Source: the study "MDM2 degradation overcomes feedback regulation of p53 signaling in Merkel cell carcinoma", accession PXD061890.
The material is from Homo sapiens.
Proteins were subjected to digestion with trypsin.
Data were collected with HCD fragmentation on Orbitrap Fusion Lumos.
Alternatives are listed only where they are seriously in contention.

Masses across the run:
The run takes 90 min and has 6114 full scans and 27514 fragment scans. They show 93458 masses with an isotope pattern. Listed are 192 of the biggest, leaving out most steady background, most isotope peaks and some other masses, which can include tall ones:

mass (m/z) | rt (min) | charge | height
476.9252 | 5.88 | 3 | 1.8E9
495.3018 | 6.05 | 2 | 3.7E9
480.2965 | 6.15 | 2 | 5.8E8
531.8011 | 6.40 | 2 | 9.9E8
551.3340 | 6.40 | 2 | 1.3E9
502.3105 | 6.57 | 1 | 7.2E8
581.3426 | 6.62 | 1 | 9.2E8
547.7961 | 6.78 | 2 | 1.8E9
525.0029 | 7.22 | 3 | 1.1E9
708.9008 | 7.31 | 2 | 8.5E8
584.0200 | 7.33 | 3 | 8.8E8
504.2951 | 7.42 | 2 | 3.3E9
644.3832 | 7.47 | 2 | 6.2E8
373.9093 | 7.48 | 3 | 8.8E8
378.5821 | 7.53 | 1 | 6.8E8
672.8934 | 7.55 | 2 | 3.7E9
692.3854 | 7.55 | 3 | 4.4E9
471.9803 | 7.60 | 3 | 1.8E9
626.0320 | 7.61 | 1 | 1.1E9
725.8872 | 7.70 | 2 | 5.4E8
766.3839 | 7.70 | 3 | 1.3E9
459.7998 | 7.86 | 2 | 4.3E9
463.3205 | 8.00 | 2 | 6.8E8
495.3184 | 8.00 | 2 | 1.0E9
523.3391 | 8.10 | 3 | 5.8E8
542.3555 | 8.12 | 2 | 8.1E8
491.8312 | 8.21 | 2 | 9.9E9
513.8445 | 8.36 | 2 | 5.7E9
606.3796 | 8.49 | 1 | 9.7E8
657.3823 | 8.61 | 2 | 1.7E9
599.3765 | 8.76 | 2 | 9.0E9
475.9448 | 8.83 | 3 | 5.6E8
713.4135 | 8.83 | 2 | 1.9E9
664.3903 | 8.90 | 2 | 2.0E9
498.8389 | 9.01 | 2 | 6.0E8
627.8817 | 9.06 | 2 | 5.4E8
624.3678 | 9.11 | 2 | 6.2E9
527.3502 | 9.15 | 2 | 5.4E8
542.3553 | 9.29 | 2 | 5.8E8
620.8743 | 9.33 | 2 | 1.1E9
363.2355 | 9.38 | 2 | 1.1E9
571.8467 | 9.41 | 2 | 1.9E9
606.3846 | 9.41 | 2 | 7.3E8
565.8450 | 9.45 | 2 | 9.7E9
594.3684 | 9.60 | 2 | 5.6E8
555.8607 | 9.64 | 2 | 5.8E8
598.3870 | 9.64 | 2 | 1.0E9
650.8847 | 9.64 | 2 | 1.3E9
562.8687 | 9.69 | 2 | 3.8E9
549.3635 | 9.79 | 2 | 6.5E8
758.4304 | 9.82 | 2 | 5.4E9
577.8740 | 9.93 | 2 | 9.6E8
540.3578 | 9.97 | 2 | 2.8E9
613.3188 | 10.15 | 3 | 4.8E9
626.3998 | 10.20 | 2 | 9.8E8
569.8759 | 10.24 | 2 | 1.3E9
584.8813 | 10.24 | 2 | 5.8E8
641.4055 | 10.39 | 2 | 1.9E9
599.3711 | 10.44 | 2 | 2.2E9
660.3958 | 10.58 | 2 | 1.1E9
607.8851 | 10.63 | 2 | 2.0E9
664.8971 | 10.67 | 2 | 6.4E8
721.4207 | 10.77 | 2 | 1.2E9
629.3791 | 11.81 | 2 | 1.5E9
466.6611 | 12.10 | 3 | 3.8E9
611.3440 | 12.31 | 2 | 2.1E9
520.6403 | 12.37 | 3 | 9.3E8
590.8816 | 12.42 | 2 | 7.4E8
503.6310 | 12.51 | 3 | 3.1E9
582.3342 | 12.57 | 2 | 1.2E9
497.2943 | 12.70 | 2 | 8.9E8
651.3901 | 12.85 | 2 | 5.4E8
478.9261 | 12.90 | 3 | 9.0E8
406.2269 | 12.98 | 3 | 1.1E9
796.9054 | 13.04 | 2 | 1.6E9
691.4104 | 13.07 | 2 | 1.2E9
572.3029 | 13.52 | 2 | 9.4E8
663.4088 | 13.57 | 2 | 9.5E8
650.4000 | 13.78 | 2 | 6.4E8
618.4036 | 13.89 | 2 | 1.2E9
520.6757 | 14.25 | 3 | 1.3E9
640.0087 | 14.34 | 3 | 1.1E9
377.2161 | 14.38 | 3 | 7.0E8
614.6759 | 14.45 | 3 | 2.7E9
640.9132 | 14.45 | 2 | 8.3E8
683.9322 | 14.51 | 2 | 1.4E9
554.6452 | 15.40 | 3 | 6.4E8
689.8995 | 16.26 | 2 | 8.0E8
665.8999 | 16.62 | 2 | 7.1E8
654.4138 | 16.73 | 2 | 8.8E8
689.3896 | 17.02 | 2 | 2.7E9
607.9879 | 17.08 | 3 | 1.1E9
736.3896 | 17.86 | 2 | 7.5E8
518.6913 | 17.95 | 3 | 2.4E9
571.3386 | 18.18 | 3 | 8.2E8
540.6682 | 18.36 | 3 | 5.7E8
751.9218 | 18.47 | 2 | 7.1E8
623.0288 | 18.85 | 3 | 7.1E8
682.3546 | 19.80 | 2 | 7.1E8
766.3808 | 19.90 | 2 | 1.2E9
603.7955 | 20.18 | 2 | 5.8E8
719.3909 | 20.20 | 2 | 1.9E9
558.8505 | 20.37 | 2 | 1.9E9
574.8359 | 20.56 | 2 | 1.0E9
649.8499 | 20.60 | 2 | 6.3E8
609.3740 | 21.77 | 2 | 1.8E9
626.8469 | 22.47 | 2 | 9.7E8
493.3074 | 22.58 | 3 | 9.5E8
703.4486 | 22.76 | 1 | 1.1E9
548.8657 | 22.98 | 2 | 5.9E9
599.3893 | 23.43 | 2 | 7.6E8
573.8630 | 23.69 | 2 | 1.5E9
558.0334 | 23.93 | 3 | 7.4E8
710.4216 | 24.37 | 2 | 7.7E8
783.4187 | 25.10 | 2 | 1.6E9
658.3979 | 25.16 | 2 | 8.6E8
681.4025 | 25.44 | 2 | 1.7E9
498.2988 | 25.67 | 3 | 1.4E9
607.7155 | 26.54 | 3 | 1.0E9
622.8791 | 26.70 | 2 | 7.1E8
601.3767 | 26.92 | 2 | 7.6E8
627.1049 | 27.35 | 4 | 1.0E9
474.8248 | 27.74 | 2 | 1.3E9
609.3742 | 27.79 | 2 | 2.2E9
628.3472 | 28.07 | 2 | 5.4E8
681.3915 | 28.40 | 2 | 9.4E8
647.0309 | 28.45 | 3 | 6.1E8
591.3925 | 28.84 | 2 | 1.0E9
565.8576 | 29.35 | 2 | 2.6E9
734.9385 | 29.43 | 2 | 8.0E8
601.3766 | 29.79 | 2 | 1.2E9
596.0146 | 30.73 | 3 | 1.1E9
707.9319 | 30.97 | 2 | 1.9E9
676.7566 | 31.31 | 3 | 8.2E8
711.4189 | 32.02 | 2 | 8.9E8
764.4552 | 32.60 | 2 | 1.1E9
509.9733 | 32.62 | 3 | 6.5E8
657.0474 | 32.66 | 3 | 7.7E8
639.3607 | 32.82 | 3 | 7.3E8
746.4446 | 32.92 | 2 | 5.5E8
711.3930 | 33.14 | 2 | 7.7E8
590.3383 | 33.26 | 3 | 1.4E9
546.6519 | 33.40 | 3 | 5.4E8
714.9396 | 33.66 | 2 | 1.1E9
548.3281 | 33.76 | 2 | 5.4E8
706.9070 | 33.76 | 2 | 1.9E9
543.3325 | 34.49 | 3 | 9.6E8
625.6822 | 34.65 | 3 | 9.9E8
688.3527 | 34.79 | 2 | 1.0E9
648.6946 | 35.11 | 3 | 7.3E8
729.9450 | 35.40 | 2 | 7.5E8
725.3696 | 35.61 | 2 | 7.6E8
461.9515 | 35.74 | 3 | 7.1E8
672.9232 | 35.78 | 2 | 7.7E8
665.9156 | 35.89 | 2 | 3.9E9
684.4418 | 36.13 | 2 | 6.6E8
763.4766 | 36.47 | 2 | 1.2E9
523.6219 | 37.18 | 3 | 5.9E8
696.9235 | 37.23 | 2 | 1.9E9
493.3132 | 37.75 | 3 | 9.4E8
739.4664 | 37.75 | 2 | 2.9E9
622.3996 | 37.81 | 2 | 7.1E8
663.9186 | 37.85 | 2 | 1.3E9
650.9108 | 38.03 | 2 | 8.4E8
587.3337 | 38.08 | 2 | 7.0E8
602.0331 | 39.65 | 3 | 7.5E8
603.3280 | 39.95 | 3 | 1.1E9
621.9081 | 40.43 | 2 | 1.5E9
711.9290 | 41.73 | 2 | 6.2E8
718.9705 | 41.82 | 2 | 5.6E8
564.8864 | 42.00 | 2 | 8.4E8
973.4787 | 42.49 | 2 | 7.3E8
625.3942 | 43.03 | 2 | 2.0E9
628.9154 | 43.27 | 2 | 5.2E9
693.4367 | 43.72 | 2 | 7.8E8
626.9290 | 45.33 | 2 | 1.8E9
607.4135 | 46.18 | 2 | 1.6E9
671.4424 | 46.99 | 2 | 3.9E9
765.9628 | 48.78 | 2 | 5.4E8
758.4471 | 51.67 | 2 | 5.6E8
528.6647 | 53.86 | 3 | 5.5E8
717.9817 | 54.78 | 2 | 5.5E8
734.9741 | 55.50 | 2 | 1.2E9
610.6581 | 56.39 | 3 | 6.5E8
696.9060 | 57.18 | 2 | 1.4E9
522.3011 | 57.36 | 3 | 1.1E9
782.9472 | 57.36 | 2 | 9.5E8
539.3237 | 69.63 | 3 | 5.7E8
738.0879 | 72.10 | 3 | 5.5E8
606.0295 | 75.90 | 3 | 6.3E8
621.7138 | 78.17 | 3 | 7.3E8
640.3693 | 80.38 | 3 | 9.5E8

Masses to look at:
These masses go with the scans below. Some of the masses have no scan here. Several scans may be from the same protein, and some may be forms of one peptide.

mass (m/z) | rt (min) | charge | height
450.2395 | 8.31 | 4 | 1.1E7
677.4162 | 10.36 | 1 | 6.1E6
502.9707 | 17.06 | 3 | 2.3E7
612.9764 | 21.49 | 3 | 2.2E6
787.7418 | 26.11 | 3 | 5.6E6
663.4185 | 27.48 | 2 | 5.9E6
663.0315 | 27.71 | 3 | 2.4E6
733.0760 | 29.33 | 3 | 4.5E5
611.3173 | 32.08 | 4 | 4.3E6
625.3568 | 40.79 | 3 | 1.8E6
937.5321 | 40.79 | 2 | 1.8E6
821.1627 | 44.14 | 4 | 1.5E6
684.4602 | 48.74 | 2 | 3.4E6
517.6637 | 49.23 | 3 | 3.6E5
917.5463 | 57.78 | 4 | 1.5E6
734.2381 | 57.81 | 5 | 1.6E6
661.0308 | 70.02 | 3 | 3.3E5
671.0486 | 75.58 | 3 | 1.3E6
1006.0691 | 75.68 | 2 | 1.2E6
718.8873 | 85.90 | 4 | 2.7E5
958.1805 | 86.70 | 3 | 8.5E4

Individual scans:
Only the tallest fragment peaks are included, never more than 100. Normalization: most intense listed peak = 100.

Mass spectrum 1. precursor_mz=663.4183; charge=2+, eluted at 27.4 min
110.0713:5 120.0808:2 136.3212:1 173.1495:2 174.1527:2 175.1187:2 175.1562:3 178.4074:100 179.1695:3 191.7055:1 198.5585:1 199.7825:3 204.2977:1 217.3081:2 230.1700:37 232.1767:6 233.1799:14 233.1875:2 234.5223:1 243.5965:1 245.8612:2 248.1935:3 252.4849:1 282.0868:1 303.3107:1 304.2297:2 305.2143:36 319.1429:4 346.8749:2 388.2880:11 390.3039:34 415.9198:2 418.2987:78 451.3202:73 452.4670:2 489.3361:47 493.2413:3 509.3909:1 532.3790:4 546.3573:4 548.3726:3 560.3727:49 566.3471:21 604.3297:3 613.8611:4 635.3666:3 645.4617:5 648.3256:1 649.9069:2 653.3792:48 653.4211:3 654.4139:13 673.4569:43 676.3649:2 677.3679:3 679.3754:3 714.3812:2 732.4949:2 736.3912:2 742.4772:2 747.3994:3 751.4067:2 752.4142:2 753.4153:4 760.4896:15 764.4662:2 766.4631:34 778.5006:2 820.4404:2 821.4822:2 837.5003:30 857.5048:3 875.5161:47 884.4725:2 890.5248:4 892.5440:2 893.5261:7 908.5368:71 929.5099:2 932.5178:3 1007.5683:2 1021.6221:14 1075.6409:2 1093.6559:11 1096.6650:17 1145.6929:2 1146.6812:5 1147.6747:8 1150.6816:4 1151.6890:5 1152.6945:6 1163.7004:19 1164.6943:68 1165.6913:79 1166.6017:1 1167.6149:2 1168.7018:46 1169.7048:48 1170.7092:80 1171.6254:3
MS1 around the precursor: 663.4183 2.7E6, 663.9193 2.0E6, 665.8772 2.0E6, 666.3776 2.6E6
Peptide call: (tmtpro)-IAALSDK(tmtpro), probability 99%
From: PHD finger protein 21B (PHF21B, Q96EK2)
Matched peaks:
451.32: y1 +K(tmtpro)
566.35: y2 +D
653.38: y3 +S
766.46: y4 +L
837.50: y5 +A
908.54: y6 +A
418.30: b1 +(tmtpro)-I
489.34: b2 +A
560.37: b3 +A
673.46: b4 +L
760.49: b5 +S
875.52: b6 +D
635.37: y3-18
890.52: y6-18
742.48: b5-18
857.50: b6-18
390.30: a1
532.38: a3
645.46: a4
732.49: a5
654.41: precursor-18^2
305.21: whole tag

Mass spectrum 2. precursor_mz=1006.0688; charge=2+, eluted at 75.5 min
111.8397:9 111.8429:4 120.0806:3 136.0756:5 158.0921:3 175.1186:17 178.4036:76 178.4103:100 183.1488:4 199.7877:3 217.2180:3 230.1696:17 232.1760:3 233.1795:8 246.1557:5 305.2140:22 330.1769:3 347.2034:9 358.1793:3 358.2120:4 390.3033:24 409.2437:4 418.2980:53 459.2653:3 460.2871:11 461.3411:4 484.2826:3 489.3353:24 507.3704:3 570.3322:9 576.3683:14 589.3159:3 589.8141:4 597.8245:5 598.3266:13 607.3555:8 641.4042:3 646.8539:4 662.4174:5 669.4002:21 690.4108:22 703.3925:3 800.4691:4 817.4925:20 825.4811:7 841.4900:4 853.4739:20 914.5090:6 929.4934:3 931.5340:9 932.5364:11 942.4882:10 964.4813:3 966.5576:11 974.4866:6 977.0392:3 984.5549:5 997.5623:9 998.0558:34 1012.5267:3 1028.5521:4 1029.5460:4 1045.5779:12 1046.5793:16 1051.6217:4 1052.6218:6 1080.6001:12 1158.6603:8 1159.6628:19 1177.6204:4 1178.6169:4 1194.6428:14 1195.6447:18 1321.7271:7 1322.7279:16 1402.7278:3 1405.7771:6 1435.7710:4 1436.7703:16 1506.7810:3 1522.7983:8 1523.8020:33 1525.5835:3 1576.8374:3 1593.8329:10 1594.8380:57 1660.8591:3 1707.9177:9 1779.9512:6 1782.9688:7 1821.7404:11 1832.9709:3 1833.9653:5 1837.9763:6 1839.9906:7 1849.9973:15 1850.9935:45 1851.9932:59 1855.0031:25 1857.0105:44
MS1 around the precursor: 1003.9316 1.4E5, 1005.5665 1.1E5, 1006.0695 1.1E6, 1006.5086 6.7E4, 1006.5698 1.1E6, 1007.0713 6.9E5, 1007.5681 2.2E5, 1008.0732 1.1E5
Peptide call: (tmtpro)-LASNYLNNPLFLTAR, probability 99%
From: PHD finger protein 21B (PHF21B, Q96EK2)
Matched peaks:
175.12: y1 +R
246.16: y2 +A
347.20: y3 +T
460.29: y4 +L
607.36: y5 +F
817.49: y7 +PL
931.53: y8 +N
1045.58: y9 +N
1158.66: y10 +L
1321.73: y11 +Y
1435.77: y12 +N
1522.80: y13 +S
1593.83: y14 +A
418.30: b1 +(tmtpro)-L
489.34: b2 +A
576.37: b3 +S
690.41: b4 +N
853.47: b5 +Y
966.56: b6 +L
1080.60: b7 +N
1194.64: b8 +N
158.09: y1-17
330.18: y3-17
800.47: y7-17
914.51: y8-17
1028.55: y9-17
1177.62: b8-17
390.30: a1
461.34: a2
662.42: a4
825.48: a5
997.56: precursor-17^2
358.21: internal PLF
120.08: immonium F
136.08: immonium Y
305.21: whole tag
1178.62: b8-17 13C
1195.64: b8 13C
Probably co-isolated: (tmtpro)-GHAVPPTLVPLM(ox)NGSATPLPTALGLGGR, charge 3, m/z 1005.56; its peaks: y5 459.27, b3 570.33, b4 669.40, y9 841.49, y11 1051.62

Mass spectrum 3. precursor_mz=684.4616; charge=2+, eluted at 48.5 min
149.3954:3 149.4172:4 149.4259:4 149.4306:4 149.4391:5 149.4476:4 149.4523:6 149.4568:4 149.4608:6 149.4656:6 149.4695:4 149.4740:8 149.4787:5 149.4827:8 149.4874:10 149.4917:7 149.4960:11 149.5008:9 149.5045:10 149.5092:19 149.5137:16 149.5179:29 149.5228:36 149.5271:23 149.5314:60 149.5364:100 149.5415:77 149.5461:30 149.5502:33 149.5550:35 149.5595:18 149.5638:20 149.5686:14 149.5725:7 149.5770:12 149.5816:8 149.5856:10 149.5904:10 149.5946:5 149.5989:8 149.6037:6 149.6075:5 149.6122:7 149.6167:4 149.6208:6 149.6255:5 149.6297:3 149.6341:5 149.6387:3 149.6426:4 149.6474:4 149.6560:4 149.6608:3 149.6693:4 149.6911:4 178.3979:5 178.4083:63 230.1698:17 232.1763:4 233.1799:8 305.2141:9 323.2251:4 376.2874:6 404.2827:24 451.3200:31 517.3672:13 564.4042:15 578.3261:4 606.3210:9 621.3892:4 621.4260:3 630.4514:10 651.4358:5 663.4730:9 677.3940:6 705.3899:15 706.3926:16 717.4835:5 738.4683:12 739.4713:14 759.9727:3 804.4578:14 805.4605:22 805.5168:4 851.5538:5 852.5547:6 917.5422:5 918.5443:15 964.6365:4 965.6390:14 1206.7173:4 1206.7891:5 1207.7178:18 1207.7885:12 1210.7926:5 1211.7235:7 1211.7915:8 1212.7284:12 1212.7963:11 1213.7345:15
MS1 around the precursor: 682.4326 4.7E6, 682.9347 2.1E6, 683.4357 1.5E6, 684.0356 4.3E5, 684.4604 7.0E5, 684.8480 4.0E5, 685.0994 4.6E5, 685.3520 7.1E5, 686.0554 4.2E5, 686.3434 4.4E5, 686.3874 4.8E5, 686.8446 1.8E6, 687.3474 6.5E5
Peptide call: (tmtpro)-VLISSLK(tmtpro), probability 80% or (tmtpro)-VILSSLK(tmtpro), probability 10%
Leucine and isoleucine cannot be told apart here.
From: Cleavage and polyadenylation specificity factor subunit 7 (CPSF7, Q8N684) (or a close relative)
Matched peaks under the best match:
451.32: y1 +K(tmtpro)
564.40: y2 +L
651.44: y3 +S
738.47: y4 +S
851.55: y5 +I
964.64: y6 +L
404.28: b1 +(tmtpro)-V
517.37: b2 +L
630.45: b3 +I
717.48: b4 +S
376.29: a1
305.21: whole tag

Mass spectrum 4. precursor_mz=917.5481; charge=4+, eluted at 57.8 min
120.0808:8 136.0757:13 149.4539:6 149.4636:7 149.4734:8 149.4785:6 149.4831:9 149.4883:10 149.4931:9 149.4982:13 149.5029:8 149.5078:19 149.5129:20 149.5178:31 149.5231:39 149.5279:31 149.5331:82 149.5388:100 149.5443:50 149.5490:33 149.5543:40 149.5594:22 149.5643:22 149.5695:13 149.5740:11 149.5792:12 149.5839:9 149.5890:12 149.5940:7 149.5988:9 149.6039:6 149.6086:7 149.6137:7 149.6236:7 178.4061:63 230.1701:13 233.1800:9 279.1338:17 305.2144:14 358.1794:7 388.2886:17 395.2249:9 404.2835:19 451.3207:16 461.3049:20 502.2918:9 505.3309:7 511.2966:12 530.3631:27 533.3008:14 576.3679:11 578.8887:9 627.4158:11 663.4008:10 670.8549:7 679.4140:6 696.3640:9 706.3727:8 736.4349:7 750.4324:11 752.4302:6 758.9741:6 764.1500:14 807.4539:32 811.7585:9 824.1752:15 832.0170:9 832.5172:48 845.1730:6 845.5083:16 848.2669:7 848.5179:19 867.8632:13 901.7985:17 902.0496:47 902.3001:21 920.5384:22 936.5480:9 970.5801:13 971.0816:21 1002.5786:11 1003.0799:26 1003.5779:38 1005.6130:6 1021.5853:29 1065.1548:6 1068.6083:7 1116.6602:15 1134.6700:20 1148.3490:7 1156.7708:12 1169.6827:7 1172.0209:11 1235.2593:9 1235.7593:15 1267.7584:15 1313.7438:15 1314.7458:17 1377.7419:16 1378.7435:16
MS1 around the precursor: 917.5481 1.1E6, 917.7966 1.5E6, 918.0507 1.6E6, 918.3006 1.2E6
Peptide call: (tmtpro)-VTASSGITIPK(tmtpro)PPK(tmtpro)PPDK(tmtpro)PLM(ox)PY, probability 98%
From: SWI/SNF-related matrix-associated actin-dependent regulator of chromatin subfamily E member 1 (SMARCE1, Q969G3)
Matched peaks:
279.13: y2 +PY
1068.61: y6
1377.74: y9 +PPD
1002.58: y12^2 +PPK(tmtpro)
845.17: y14^3 +PK(tmtpro)
404.28: b1 +(tmtpro)-V
505.33: b2 +T
576.37: b3 +A
663.40: b4 +S
750.43: b5 +S
807.45: b6 +G
920.54: b7 +I
1021.59: b8 +T
1134.67: b9 +I
832.52: b11^2 +PK(tmtpro)
764.15: b14^3 +PPK(tmtpro)
1313.74: y9-64
970.58: y12-64^2
1003.58: b8-18
1116.66: b9-18
358.18: internal PLM(ox)
627.42: internal PK(tmtpro)P
936.55: internal PPK(tmtpro)PPD
1156.77: internal PK(tmtpro)PPK(tmtpro)
136.08: immonium Y
305.21: whole tag
845.51: y14^3 13C
971.08: y12-64^2 13C
1003.08: y12^2 13C
1314.75: y9-64 13C
1378.74: y9 13C

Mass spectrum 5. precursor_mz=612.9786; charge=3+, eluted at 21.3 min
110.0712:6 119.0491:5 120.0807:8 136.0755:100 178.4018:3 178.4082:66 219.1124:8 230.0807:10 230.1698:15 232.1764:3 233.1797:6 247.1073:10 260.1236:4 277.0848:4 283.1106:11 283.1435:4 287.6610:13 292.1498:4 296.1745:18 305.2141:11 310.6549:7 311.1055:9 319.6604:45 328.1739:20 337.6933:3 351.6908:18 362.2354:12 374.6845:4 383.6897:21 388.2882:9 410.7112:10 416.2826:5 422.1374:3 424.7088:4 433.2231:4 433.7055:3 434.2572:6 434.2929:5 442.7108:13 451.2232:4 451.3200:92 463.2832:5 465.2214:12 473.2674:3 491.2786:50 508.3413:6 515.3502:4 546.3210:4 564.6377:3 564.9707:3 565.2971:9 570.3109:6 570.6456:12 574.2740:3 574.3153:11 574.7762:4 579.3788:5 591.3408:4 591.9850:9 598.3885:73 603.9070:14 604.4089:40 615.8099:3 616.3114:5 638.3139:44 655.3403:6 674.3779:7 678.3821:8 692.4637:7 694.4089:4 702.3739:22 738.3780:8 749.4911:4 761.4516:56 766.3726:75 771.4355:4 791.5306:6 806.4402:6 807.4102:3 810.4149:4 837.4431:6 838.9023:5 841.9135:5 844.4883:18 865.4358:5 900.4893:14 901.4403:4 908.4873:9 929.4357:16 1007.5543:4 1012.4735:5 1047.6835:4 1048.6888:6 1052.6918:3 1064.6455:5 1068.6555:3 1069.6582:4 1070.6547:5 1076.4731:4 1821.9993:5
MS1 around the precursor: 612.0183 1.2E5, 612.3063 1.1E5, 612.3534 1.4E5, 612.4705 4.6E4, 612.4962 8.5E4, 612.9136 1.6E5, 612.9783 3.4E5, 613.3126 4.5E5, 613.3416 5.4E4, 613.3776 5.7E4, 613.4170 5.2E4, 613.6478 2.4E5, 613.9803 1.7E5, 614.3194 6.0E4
Peptide call: (tmtpro)-GEM(ox)QYM(ox)YFK(tmtpro), probability 99%
From: Ubiquitin carboxyl-terminal hydrolase 47 (USP47, Q96K76)
Matched peaks:
451.32: y1 +K(tmtpro)
598.39: y2 +F
761.45: y3 +Y
908.49: y4 +M(ox)
362.24: b1 +(tmtpro)-G
491.28: b2 +E
638.31: b3 +M(ox)
766.37: b4 +Q
929.44: b5 +Y
1076.47: b6 +M(ox)
434.29: y1-17
844.49: y4-64
1007.55: y5-64
473.27: b2-18
574.32: b3-64
702.37: b4-64
865.44: b5-64
1012.47: b6-64
463.28: a2
738.38: a4
901.44: a5
277.08: internal EM(ox)
283.11: internal YM(ox)-28
311.11: internal YM(ox)
120.08: immonium F
136.08: immonium Y
305.21: whole tag

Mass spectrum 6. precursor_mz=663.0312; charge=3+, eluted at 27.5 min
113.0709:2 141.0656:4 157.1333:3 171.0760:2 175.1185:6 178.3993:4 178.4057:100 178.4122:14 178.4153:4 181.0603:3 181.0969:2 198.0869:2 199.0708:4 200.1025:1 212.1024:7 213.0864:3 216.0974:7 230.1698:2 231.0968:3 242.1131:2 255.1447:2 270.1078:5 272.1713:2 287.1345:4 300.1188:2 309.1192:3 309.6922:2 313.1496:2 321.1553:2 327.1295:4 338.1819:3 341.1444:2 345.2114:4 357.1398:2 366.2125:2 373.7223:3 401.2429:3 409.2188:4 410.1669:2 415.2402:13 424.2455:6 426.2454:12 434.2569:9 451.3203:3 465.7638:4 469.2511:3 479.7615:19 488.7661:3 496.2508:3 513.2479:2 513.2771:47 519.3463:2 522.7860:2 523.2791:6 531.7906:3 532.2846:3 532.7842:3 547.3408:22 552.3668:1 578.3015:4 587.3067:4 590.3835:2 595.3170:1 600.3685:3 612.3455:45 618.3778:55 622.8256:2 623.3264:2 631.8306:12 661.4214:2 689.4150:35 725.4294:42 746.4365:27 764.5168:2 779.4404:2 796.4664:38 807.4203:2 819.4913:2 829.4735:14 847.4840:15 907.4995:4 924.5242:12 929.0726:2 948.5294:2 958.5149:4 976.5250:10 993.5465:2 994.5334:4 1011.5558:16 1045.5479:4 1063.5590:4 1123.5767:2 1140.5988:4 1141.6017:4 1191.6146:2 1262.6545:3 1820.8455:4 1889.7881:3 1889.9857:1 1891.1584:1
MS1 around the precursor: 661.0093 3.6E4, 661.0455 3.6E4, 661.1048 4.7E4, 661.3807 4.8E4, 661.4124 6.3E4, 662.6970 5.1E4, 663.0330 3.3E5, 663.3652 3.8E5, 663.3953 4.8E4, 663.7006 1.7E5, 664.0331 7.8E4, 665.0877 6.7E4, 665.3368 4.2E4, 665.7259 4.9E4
Peptide call: (tmtpro)-ELAAGTESQALVSAT(-h2o)PR, probability 90%
From: Kinetochore-associated protein NSL1 homolog (NSL1, Q96IY1)
Matched peaks:
175.12: y1 +R
272.17: y2 +P
426.25: y4 +AT(-h2o)
513.28: y5 +S
612.35: y6 +V
725.43: y7 +L
796.47: y8 +A
924.52: y9 +Q
1011.56: y10 +S
1140.60: y11 +E
434.26: b1 +(tmtpro)-E
547.34: b2 +L
618.38: b3 +A
689.42: b4 +A
746.44: b5 +G
847.48: b6 +T
976.53: b7 +E
1063.56: b8 +S
1191.61: b9 +Q
1262.65: b10 +A
255.14: y2-17
338.18: y3-17
409.22: y4-17
496.25: y5-17
595.32: y6-17
779.44: y8-17
907.50: y9-17
993.55: y10-18
994.53: y10-17
1123.58: y11-17
600.37: b3-18
829.47: b6-18
958.51: b7-18
1045.55: b8-18
519.35: a2
590.38: a3
661.42: a4
819.49: a6
948.53: a7
181.10: internal T(-h2o)P
198.09: internal SQ-18
200.10: internal QA
213.09: internal TE-18
216.10: internal SQ
231.10: internal TE
242.11: internal SAT(-h2o)
287.13: internal SQA
1141.60: y11 13C

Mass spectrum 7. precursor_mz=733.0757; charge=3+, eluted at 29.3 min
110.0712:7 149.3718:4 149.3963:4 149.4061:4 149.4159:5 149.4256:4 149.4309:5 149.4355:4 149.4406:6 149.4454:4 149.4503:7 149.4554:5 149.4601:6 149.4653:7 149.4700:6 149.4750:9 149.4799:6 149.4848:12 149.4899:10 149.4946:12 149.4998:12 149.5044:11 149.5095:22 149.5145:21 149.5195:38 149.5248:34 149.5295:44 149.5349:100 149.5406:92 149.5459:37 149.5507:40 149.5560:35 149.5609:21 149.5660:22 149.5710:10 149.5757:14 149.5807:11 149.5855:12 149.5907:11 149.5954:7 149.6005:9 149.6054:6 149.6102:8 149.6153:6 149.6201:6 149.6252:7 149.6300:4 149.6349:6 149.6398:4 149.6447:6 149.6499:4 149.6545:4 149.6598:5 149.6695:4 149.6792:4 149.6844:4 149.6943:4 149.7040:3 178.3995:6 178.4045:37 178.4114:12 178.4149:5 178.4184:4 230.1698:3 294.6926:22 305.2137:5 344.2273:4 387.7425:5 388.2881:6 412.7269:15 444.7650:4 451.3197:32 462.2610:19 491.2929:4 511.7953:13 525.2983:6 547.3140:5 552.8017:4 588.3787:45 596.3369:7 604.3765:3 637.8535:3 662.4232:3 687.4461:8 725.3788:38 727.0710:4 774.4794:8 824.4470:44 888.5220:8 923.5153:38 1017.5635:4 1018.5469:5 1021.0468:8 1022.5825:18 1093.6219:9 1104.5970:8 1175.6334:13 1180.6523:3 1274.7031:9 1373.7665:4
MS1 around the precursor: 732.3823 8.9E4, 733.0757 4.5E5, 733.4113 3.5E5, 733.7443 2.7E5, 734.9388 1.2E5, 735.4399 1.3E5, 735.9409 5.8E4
Peptide call: (tmtpro)-GYAEVVVASENSVHK(tmtpro), probability 99%
From: Cleavage and polyadenylation specificity factor subunit 7 (CPSF7, Q8N684)
Matched peaks:
451.32: y1 +K(tmtpro)
588.38: y2 +H
294.69: y2^2
687.45: y3 +V
344.23: y3^2
774.48: y4 +S
387.74: y4^2
888.52: y5 +N
444.77: y5^2
1017.56: y6 +E
1104.60: y7 +S
552.80: y7^2
1175.63: y8 +A
1274.70: y9 +V
637.85: y9^2
1373.77: y10 +V
525.30: b2 +(tmtpro)-GY
596.34: b3 +A
725.38: b4 +E
824.45: b5 +V
923.52: b6 +V
1022.58: b7 +V
1093.62: b8 +A
1180.65: b9 +S
727.07: precursor-18^3
110.07: immonium H
305.21: whole tag

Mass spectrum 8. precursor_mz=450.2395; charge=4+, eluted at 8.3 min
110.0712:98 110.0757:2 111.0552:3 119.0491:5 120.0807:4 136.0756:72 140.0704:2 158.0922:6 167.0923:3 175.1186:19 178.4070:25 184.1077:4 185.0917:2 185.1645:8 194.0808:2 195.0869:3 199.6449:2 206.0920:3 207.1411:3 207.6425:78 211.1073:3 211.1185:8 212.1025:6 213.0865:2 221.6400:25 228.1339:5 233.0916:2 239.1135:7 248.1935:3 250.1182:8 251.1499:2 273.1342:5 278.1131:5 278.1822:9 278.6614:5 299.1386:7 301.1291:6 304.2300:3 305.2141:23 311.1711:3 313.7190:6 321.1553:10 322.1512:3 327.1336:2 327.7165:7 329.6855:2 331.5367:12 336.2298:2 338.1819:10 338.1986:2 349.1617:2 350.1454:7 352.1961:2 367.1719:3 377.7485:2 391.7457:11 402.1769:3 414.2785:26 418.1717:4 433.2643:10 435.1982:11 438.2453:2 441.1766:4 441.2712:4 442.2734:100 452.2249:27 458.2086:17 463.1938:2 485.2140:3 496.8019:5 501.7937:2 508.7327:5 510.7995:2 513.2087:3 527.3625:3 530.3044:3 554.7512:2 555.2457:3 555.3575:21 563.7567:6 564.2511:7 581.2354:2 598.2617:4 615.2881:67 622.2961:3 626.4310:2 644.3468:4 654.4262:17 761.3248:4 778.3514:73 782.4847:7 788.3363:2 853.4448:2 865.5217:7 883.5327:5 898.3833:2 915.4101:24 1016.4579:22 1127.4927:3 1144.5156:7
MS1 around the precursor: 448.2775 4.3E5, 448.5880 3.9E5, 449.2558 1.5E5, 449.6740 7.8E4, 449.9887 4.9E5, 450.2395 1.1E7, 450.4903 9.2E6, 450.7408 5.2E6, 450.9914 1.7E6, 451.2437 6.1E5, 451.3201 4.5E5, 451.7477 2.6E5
Peptide call: (tmtpro)-HLVQTHYYNYR, probability 99%
From: Ribonuclease P protein subunit p40 (RPP40, O75818)
Matched peaks:
175.12: y1 +R
338.18: y2 +Y
452.22: y3 +N
615.29: y4 +Y
778.35: y5 +Y
915.41: y6 +H
458.21: y6^2
1016.46: y7 +T
508.73: y7^2
1144.52: y8 +Q
622.30: y9^2 +V
442.27: b1 +(tmtpro)-H
221.64: b1^2
555.36: b2 +L
278.18: b2^2
654.43: b3 +V
327.72: b3^2
782.48: b4 +Q
391.75: b4^2
883.53: b5 +T
510.80: b6^2 +H
158.09: y1-17
321.16: y2-17
435.20: y3-17
598.26: y4-17
761.32: y5-17
898.38: y6-17
1127.49: y8-17
563.76: y8-18^2
564.25: y8-17^2
865.52: b5-18
433.26: b5-18^2
501.79: b6-18^2
414.28: a1
527.36: a2
626.43: a3
211.12: internal TH-28
228.13: internal VQ
239.11: internal TH
250.12: internal YN-28
273.13: internal HY-28
278.11: internal YN
299.14: internal YY-28
301.13: internal HY
327.13: internal YY
349.16: internal QTH-18
367.17: internal QTH
402.18: internal THY
441.18: internal YYN
110.07: immonium H
136.08: immonium Y
305.21: whole tag

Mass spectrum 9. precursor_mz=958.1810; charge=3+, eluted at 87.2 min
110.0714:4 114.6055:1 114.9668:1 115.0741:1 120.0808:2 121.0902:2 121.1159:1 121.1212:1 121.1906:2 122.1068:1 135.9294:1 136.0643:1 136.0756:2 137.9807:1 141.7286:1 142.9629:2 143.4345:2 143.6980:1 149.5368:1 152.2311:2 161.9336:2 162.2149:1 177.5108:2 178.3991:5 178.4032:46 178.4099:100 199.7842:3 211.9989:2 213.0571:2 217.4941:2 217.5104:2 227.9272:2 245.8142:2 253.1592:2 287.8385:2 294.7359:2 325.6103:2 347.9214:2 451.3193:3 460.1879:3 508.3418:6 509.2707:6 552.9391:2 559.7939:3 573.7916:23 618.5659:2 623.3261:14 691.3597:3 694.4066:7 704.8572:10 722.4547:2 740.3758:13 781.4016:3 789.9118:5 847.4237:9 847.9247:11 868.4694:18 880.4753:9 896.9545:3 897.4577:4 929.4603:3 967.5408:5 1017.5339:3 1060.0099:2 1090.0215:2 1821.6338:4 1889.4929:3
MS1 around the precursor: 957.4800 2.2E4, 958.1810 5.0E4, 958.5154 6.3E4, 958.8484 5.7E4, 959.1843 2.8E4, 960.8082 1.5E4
Peptide call: (tmtpro)-AEFEVHEVYAVDVLVSSGEGK(tmtpro), probability 99%
From: Proliferation-associated protein 2G4 (PA2G4, Q9UQ80)
Matched peaks:
451.32: y1 +K(tmtpro)
508.34: y2 +G
694.41: y4 +GE
868.47: y6 +SS
967.54: y7 +V
781.40: b4
880.48: b5 +V
1017.53: b6 +H
509.27: b6^2
573.79: b7^2 +E
623.33: b8^2 +V
704.86: b9^2 +Y
740.38: b10^2 +A
789.91: b11^2 +V
847.42: b12^2 +D
896.95: b13^2 +V
110.07: immonium H
120.08: immonium F
136.08: immonium Y
847.92: b12^2 13C
897.46: b13^2 13C

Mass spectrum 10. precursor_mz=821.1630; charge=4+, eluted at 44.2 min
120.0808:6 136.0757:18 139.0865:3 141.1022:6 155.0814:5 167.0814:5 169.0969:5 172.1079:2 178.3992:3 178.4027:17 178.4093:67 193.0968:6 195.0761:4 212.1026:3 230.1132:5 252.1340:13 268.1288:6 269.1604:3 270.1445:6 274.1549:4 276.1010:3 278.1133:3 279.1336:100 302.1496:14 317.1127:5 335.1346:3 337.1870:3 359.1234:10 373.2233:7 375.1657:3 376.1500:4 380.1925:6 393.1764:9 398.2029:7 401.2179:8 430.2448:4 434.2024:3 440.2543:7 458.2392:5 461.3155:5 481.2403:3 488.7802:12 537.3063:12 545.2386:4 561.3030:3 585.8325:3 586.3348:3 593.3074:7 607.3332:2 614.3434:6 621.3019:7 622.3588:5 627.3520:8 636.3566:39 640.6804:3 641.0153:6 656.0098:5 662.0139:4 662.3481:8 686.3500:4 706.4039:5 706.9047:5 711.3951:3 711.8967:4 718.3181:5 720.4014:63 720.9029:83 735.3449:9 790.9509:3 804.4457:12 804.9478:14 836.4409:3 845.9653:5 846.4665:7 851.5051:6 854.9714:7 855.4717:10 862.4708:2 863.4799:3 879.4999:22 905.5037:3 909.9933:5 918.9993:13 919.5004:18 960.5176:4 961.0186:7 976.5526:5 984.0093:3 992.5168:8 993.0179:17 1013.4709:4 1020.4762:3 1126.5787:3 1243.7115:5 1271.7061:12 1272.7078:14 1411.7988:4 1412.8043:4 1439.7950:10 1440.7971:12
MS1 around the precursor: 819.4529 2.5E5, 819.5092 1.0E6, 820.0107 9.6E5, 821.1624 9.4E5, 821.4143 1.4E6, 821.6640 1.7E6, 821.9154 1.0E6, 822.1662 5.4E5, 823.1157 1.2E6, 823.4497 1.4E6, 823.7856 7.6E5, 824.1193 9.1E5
Peptide call: (tmtpro)-RPSYAPPPTPAPATQM(ox)PSTPGFVGYNPY, probability 98%
From: SWI/SNF-related matrix-associated actin-dependent regulator of chromatin subfamily E member 1 (SMARCE1, Q969G3)
Matched peaks:
279.13: y2 +PY
393.18: y3 +N
1013.47: y9
461.32: b1 +(tmtpro)-R
879.50: b5
440.25: b5^2
976.55: b6 +P
488.78: b6^2
537.31: b7^2 +P
585.83: b8^2 +P
1271.71: b9 +T
636.36: b9^2
1439.80: b11 +PA
720.40: b11^2
804.45: b13^2 +PA
854.97: b14^2 +T
919.00: b15^2 +Q
992.52: b16^2 +M(ox)
375.17: y3-18
376.15: y3-17
862.47: b5-17
627.35: b9-18^2
711.40: b11-18^2
845.97: b14-18^2
909.99: b15-18^2
984.01: b16-17^2
1126.58: b19-17^2
851.51: a5
1243.71: a9
1411.80: a11
141.10: internal AP-28
155.08: internal PG
169.10: internal AP
212.10: internal NP
230.11: internal TQ
252.13: internal TPA-18
270.14: internal TPA
276.10: internal QM(ox)
278.11: internal YN
302.15: internal PGF
335.13: internal GYN
337.19: internal PAPA
398.20: internal PATQ
401.22: internal PGFV
434.20: internal VGYN
458.24: internal PGFVG
545.24: internal PATQM(ox)
561.30: internal PPPTPA
621.30: internal PGFVGY
120.08: immonium F
136.08: immonium Y
586.33: b8^2 13C
711.90: b11-18^2 13C
720.90: b11^2 13C
804.95: b13^2 13C
846.47: b14-18^2 13C
855.47: b14^2 13C
919.50: b15^2 13C
993.02: b16^2 13C
1272.71: b9 13C
1412.80: a11 13C
1440.80: b11 13C

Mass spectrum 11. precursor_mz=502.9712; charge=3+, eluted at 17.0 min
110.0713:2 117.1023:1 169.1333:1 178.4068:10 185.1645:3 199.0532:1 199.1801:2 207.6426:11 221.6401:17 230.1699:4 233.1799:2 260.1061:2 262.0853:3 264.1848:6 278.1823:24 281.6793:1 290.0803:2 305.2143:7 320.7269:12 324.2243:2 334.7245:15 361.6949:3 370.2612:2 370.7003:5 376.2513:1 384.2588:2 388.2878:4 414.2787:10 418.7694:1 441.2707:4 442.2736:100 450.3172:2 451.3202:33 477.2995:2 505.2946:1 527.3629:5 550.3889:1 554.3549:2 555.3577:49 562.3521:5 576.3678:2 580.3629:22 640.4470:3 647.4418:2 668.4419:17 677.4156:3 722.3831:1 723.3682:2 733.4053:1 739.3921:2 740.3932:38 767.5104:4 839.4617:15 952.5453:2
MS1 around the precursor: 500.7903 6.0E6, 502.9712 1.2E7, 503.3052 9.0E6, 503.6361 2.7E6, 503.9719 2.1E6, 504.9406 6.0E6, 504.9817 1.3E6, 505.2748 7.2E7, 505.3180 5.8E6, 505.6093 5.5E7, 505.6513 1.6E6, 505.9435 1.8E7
Peptide call: (tmtpro)-HLLVC(cam)EK(tmtpro), probability 99%
From: Ribonuclease P protein subunit p40 (RPP40, O75818)
Matched peaks:
451.32: y1 +K(tmtpro)
580.36: y2 +E
740.39: y3 +C(cam)
370.70: y3^2
839.46: y4 +V
952.55: y5 +L
442.27: b1 +(tmtpro)-H
221.64: b1^2
555.36: b2 +L
278.18: b2^2
668.44: b3 +L
334.72: b3^2
767.51: b4 +V
384.26: b4^2
562.35: y2-18
281.68: y2-18^2
722.38: y3-18
723.37: y3-17
361.69: y3-18^2
414.28: a1
527.36: a2
640.45: a3
260.11: internal VC(cam)
262.09: internal C(cam)E-28
290.08: internal C(cam)E
110.07: immonium H
305.21: whole tag

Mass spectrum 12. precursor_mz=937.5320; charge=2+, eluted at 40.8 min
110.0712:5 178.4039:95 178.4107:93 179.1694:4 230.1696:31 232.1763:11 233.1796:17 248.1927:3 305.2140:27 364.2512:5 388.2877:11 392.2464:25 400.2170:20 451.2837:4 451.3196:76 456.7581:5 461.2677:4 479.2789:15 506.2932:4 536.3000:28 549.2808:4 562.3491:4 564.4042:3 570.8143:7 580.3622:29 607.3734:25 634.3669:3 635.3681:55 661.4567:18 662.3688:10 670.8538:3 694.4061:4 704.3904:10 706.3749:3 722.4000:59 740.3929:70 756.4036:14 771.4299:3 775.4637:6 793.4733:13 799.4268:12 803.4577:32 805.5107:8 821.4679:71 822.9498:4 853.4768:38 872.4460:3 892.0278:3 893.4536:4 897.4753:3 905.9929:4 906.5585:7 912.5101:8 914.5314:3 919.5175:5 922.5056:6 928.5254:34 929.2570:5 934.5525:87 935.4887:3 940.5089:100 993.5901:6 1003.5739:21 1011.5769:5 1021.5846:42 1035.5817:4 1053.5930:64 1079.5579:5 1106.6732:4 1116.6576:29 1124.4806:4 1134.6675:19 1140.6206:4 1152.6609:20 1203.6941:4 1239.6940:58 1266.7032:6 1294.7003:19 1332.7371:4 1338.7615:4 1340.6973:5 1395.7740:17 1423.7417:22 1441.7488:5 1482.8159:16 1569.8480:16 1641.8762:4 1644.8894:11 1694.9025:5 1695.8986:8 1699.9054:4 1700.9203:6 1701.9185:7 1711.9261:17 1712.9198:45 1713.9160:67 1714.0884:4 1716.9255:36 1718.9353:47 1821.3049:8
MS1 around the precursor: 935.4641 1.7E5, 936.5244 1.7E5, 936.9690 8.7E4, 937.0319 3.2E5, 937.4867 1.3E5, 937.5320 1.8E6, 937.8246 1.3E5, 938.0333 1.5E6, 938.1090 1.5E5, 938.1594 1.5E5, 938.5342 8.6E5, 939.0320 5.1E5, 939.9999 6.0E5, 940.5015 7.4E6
Peptide call: (tmtpro)-SSGVSVLSLC(cam)EK(tmtpro), probability 99%
From: Proliferation-associated protein 2G4 (PA2G4, Q9UQ80)
Matched peaks:
451.32: y1 +K(tmtpro)
580.36: y2 +E
740.39: y3 +C(cam)
853.48: y4 +L
940.51: y5 +S
1053.59: y6 +L
1152.66: y7 +V
1239.69: y8 +S
1338.76: y9 +V
1395.77: y10 +G
1482.82: y11 +S
392.25: b1 +(tmtpro)-S
479.28: b2 +S
536.30: b3 +G
635.37: b4 +V
722.40: b5 +S
821.47: b6 +V
934.55: b7 +L
1021.58: b8 +S
1134.67: b9 +L
1294.70: b10 +C(cam)
1423.74: b11 +E
562.35: y2-18
922.51: y5-18
1035.58: y6-18
461.27: b2-18
704.39: b5-18
803.46: b6-18
1003.57: b8-18
1116.66: b9-18
364.25: a1
451.28: a2
607.37: a4
694.41: a5
793.47: a6
906.56: a7
993.59: a8
1106.67: a9
1266.70: a10
928.53: precursor-18^2
305.21: whole tag

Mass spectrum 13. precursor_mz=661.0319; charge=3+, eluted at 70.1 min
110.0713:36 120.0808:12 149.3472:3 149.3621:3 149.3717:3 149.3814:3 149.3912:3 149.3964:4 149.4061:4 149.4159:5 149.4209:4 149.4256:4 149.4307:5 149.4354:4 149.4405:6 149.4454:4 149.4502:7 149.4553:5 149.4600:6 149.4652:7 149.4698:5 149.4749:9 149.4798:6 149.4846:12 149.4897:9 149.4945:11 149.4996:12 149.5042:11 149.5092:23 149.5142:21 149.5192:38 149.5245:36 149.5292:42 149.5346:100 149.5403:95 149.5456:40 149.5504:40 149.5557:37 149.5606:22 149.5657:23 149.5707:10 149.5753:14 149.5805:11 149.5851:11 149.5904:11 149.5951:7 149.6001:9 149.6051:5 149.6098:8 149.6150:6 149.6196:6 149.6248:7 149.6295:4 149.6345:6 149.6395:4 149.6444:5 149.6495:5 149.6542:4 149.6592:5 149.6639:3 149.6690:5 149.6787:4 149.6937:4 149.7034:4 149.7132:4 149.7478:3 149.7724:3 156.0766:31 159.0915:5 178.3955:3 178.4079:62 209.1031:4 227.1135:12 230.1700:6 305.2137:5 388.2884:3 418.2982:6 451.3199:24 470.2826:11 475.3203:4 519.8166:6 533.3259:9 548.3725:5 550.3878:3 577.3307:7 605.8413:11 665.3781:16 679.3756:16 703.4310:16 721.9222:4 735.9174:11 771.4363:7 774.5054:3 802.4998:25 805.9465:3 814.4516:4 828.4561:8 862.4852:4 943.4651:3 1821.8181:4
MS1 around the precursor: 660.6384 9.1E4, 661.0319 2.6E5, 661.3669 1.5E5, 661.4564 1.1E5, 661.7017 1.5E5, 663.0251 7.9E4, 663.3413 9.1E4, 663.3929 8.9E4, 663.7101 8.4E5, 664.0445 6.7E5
Peptide call: (tmtpro)-IDLGVHVDGFIANVAH, probability 99%
From: Proliferation-associated protein 2G4 (PA2G4, Q9UQ80)
Matched peaks:
156.08: y1 +H
227.11: y2 +A
943.47: y9
418.30: b1 +(tmtpro)-I
533.33: b2 +D
703.43: b4 +LG
802.50: b5 +V
470.28: b6^2 +H
519.82: b7^2 +V
577.33: b8^2 +D
605.84: b9^2 +G
679.38: b10^2 +F
735.92: b11^2 +I
771.44: b12^2 +A
828.46: b13^2 +N
209.10: y2-18
774.51: a5
110.07: immonium H
120.08: immonium F
305.21: whole tag

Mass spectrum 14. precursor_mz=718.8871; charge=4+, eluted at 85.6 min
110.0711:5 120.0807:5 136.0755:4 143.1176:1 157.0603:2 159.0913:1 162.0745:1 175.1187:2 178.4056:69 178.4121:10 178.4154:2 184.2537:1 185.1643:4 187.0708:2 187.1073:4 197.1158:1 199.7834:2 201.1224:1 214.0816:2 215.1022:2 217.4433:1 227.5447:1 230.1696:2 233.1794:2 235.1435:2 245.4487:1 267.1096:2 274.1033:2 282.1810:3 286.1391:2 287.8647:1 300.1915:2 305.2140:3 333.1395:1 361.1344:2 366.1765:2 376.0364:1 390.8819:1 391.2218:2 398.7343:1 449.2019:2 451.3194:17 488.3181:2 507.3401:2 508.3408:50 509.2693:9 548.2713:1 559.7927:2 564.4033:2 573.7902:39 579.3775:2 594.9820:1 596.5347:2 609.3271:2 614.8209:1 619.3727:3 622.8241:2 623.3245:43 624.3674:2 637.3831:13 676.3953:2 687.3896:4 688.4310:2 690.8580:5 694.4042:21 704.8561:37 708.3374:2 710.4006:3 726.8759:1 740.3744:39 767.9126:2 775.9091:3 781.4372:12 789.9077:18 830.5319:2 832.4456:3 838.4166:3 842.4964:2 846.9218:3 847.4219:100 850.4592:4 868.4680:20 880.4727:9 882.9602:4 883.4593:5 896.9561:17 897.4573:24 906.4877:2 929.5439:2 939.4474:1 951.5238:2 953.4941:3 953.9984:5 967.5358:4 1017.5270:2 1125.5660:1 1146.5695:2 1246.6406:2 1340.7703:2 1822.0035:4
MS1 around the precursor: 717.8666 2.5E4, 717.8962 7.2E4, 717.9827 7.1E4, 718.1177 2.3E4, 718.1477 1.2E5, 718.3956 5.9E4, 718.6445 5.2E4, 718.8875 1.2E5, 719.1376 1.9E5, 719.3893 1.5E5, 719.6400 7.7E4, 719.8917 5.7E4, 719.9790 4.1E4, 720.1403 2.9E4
The same neutral mass as scan 9, in a different charge state, but 2 min earlier. Recurring here: that scan's b11^2, b12^2, b13^2, y1, y2, y4, y6 and y7.
Peptide call: (tmtpro)-AEFEVHEVYAVDVLVSSGEGK(tmtpro), probability 99%
From: Proliferation-associated protein 2G4 (PA2G4, Q9UQ80)
Matched peaks:
451.32: y1 +K(tmtpro)
508.34: y2 +G
637.38: y3 +E
694.40: y4 +G
781.44: y5 +S
391.22: y5^2
868.47: y6 +S
967.54: y7 +V
880.47: b5
1017.53: b6 +H
509.27: b6^2
1146.57: b7 +E
573.79: b7^2
623.32: b8^2 +V
704.86: b9^2 +Y
740.37: b10^2 +A
789.91: b11^2 +V
847.42: b12^2 +D
896.96: b13^2 +V
953.49: b14^2 +L
619.37: y3-18
676.40: y4-18
850.46: y6-18
838.42: b12-18^2
624.37: a3
187.07: internal GE
187.11: internal VS
215.10: internal VD
267.11: internal HE
274.10: internal SGE
282.18: internal LVS-18
286.14: internal AVD
300.19: internal LVS
361.13: internal SSGE
366.18: internal EVH
449.20: internal YAVD
110.07: immonium H
120.08: immonium F
136.08: immonium Y
305.21: whole tag
897.46: b13^2 13C
954.00: b14^2 13C

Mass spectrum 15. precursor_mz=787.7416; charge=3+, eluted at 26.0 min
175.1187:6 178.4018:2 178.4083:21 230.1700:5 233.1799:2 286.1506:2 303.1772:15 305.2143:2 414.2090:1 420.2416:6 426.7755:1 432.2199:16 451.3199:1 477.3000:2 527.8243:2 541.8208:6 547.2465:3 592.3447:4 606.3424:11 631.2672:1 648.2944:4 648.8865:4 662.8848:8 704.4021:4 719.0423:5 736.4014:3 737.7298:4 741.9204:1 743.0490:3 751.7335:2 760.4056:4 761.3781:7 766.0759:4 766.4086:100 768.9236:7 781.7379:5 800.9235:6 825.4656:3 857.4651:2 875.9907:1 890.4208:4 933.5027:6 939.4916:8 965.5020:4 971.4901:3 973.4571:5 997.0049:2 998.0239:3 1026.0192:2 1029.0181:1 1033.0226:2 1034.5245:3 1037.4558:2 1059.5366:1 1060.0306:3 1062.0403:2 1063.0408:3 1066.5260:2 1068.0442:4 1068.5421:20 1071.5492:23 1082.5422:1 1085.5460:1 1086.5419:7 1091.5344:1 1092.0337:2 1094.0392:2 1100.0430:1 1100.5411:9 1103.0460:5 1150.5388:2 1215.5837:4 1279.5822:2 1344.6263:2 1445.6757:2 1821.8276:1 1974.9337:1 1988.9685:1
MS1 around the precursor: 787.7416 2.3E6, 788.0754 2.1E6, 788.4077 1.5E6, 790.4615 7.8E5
Peptide call: (tmtpro)-DK(tmtpro)TEELM(ox)ELTDEQR, probability 99%
From: Ubiquitin carboxyl-terminal hydrolase 47 (USP47, Q96K76)
Matched peaks:
175.12: y1 +R
303.18: y2 +Q
432.22: y3 +E
547.25: y4 +D
648.29: y5 +T
761.38: y6 +L
890.42: y7 +E
1037.46: y8 +M(ox)
1150.54: y9 +L
1279.58: y10 +E
971.49: y13^2 +K(tmtpro)TE
420.24: b1 +(tmtpro)-D
426.78: b2^2 +K(tmtpro)
477.30: b3^2 +T
541.82: b4^2 +E
606.34: b5^2 +E
662.88: b6^2 +L
736.40: b7^2 +M(ox)
800.92: b8^2 +E
857.47: b9^2 +L
965.50: b11^2 +TD
286.15: y2-17
414.21: y3-18
631.27: y5-17
973.46: y8-64
1086.54: y9-64
1215.58: y10-64
1344.63: y11-64
1445.68: y12-64
939.49: y13-64^2
1085.55: b13-17^2
766.41: precursor-64^3
781.74: precursor-18^3
305.21: whole tag

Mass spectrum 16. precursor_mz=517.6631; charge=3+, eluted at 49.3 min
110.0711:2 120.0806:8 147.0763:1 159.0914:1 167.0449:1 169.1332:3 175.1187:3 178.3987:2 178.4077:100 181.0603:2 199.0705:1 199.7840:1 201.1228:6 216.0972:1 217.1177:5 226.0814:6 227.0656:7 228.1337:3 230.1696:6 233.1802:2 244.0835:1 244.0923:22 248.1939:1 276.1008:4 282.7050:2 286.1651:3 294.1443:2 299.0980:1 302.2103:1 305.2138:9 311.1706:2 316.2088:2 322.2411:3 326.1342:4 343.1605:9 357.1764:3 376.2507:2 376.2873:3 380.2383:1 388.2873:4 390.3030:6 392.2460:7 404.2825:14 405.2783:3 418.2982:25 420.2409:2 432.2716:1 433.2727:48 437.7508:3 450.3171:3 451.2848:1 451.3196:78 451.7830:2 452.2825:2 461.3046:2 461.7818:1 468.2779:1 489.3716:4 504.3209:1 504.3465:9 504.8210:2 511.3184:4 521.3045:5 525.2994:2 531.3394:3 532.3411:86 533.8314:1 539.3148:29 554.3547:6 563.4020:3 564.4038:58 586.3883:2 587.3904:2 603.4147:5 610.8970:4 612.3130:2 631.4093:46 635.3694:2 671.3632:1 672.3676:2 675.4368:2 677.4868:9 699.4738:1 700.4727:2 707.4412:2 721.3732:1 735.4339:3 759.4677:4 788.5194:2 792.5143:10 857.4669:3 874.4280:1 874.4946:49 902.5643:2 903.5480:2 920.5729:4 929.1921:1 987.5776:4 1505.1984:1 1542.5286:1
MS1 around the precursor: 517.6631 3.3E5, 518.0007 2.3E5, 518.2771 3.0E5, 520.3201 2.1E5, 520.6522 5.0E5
Peptide call: (tmtpro)-QVVQDLLK(tmtpro), probability 99%
From: Oxysterol-binding protein-related protein 1 (OSBPL1A, Q9BXW6)
Matched peaks:
451.32: y1 +K(tmtpro)
564.40: y2 +L
282.71: y2^2
677.49: y3 +L
792.51: y4 +D
920.57: y5 +Q
433.27: b1 +(tmtpro)-Q
532.34: b2 +V
631.41: b3 +V
759.47: b4 +Q
874.49: b5 +D
987.58: b6 +L
902.56: y5-18
903.55: y5-17
451.78: y5-18^2
857.47: b5-17
405.28: a1
504.35: a2
603.41: a3
216.10: internal QD-28
228.13: internal VQ
244.09: internal QD
343.16: internal VQD
357.18: internal QDL
305.21: whole tag
452.28: y5-18^2 13C

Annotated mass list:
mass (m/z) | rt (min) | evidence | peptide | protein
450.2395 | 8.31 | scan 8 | (tmtpro)-HLVQTHYYNYR | RPP40
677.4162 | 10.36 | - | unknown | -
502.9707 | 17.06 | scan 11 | (tmtpro)-HLLVC(cam)EK(tmtpro) | RPP40
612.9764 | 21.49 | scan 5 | (tmtpro)-GEM(ox)QYM(ox)YFK(tmtpro) | USP47
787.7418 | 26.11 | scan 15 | (tmtpro)-DK(tmtpro)TEELM(ox)ELTDEQR | USP47
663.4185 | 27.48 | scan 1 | (tmtpro)-IAALSDK(tmtpro) | PHF21B
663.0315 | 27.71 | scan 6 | (tmtpro)-ELAAGTESQALVSAT(-h2o)PR | NSL1
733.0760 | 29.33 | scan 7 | (tmtpro)-GYAEVVVASENSVHK(tmtpro) | CPSF7
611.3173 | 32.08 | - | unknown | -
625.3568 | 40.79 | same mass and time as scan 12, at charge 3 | (tmtpro)-SSGVSVLSLC(cam)EK(tmtpro) | PA2G4
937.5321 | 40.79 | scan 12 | (tmtpro)-SSGVSVLSLC(cam)EK(tmtpro) | PA2G4
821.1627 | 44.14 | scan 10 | (tmtpro)-RPSYAPPPTPAPATQM(ox)PSTPGFVGYNPY | SMARCE1
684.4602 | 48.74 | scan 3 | (tmtpro)-VLISSLK(tmtpro) (I or L uncertain) | CPSF7 (or a close relative)
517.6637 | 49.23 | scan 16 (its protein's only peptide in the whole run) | (tmtpro)-QVVQDLLK(tmtpro) | OSBPL1A (rests on one peptide)
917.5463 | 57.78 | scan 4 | (tmtpro)-VTASSGITIPK(tmtpro)PPK(tmtpro)PPDK(tmtpro)PLM(ox)PY | SMARCE1
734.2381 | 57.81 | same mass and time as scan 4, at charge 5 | (tmtpro)-VTASSGITIPK(tmtpro)PPK(tmtpro)PPDK(tmtpro)PLM(ox)PY | SMARCE1
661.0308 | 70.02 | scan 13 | (tmtpro)-IDLGVHVDGFIANVAH | PA2G4
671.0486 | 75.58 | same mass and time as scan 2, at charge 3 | (tmtpro)-LASNYLNNPLFLTAR | PHF21B
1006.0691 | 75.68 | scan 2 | (tmtpro)-LASNYLNNPLFLTAR | PHF21B
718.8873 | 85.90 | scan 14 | (tmtpro)-AEFEVHEVYAVDVLVSSGEGK(tmtpro) | PA2G4
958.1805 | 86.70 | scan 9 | (tmtpro)-AEFEVHEVYAVDVLVSSGEGK(tmtpro) | PA2G4

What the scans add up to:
- Scans 1 and 2: 2 peptides of PHD finger protein 21B (PHF21B, Q96EK2). These scans cover residues 33-39 and 324-338 of its 531 residues.
- Scans 3 and 7: 2 peptides of Cleavage and polyadenylation specificity factor subunit 7 (CPSF7, Q8N684). These scans cover residues 126-140 and 391-397 of its 471 residues. 1 of the peptides could also come from a close relative.
- Scans 4 and 10: 2 peptides of SWI/SNF-related matrix-associated actin-dependent regulator of chromatin subfamily E member 1 (SMARCE1, Q969G3). These scans cover residues 4-31 and 51-73 of its 411 residues.
- Scans 5 and 15: 2 peptides of Ubiquitin carboxyl-terminal hydrolase 47 (USP47, Q96K76). These scans cover residues 1027-1035 and 1319-1332 of its 1375 residues.
- Scans 8 and 11: 2 peptides of Ribonuclease P protein subunit p40 (RPP40, O75818). These scans cover residues 13-19 and 31-41 of its 363 residues.
- Scans 9, 12, 13 and 14: 3 peptides of Proliferation-associated protein 2G4 (PA2G4, Q9UQ80). These scans cover residues 40-51, 108-123 and 216-236 of its 394 residues.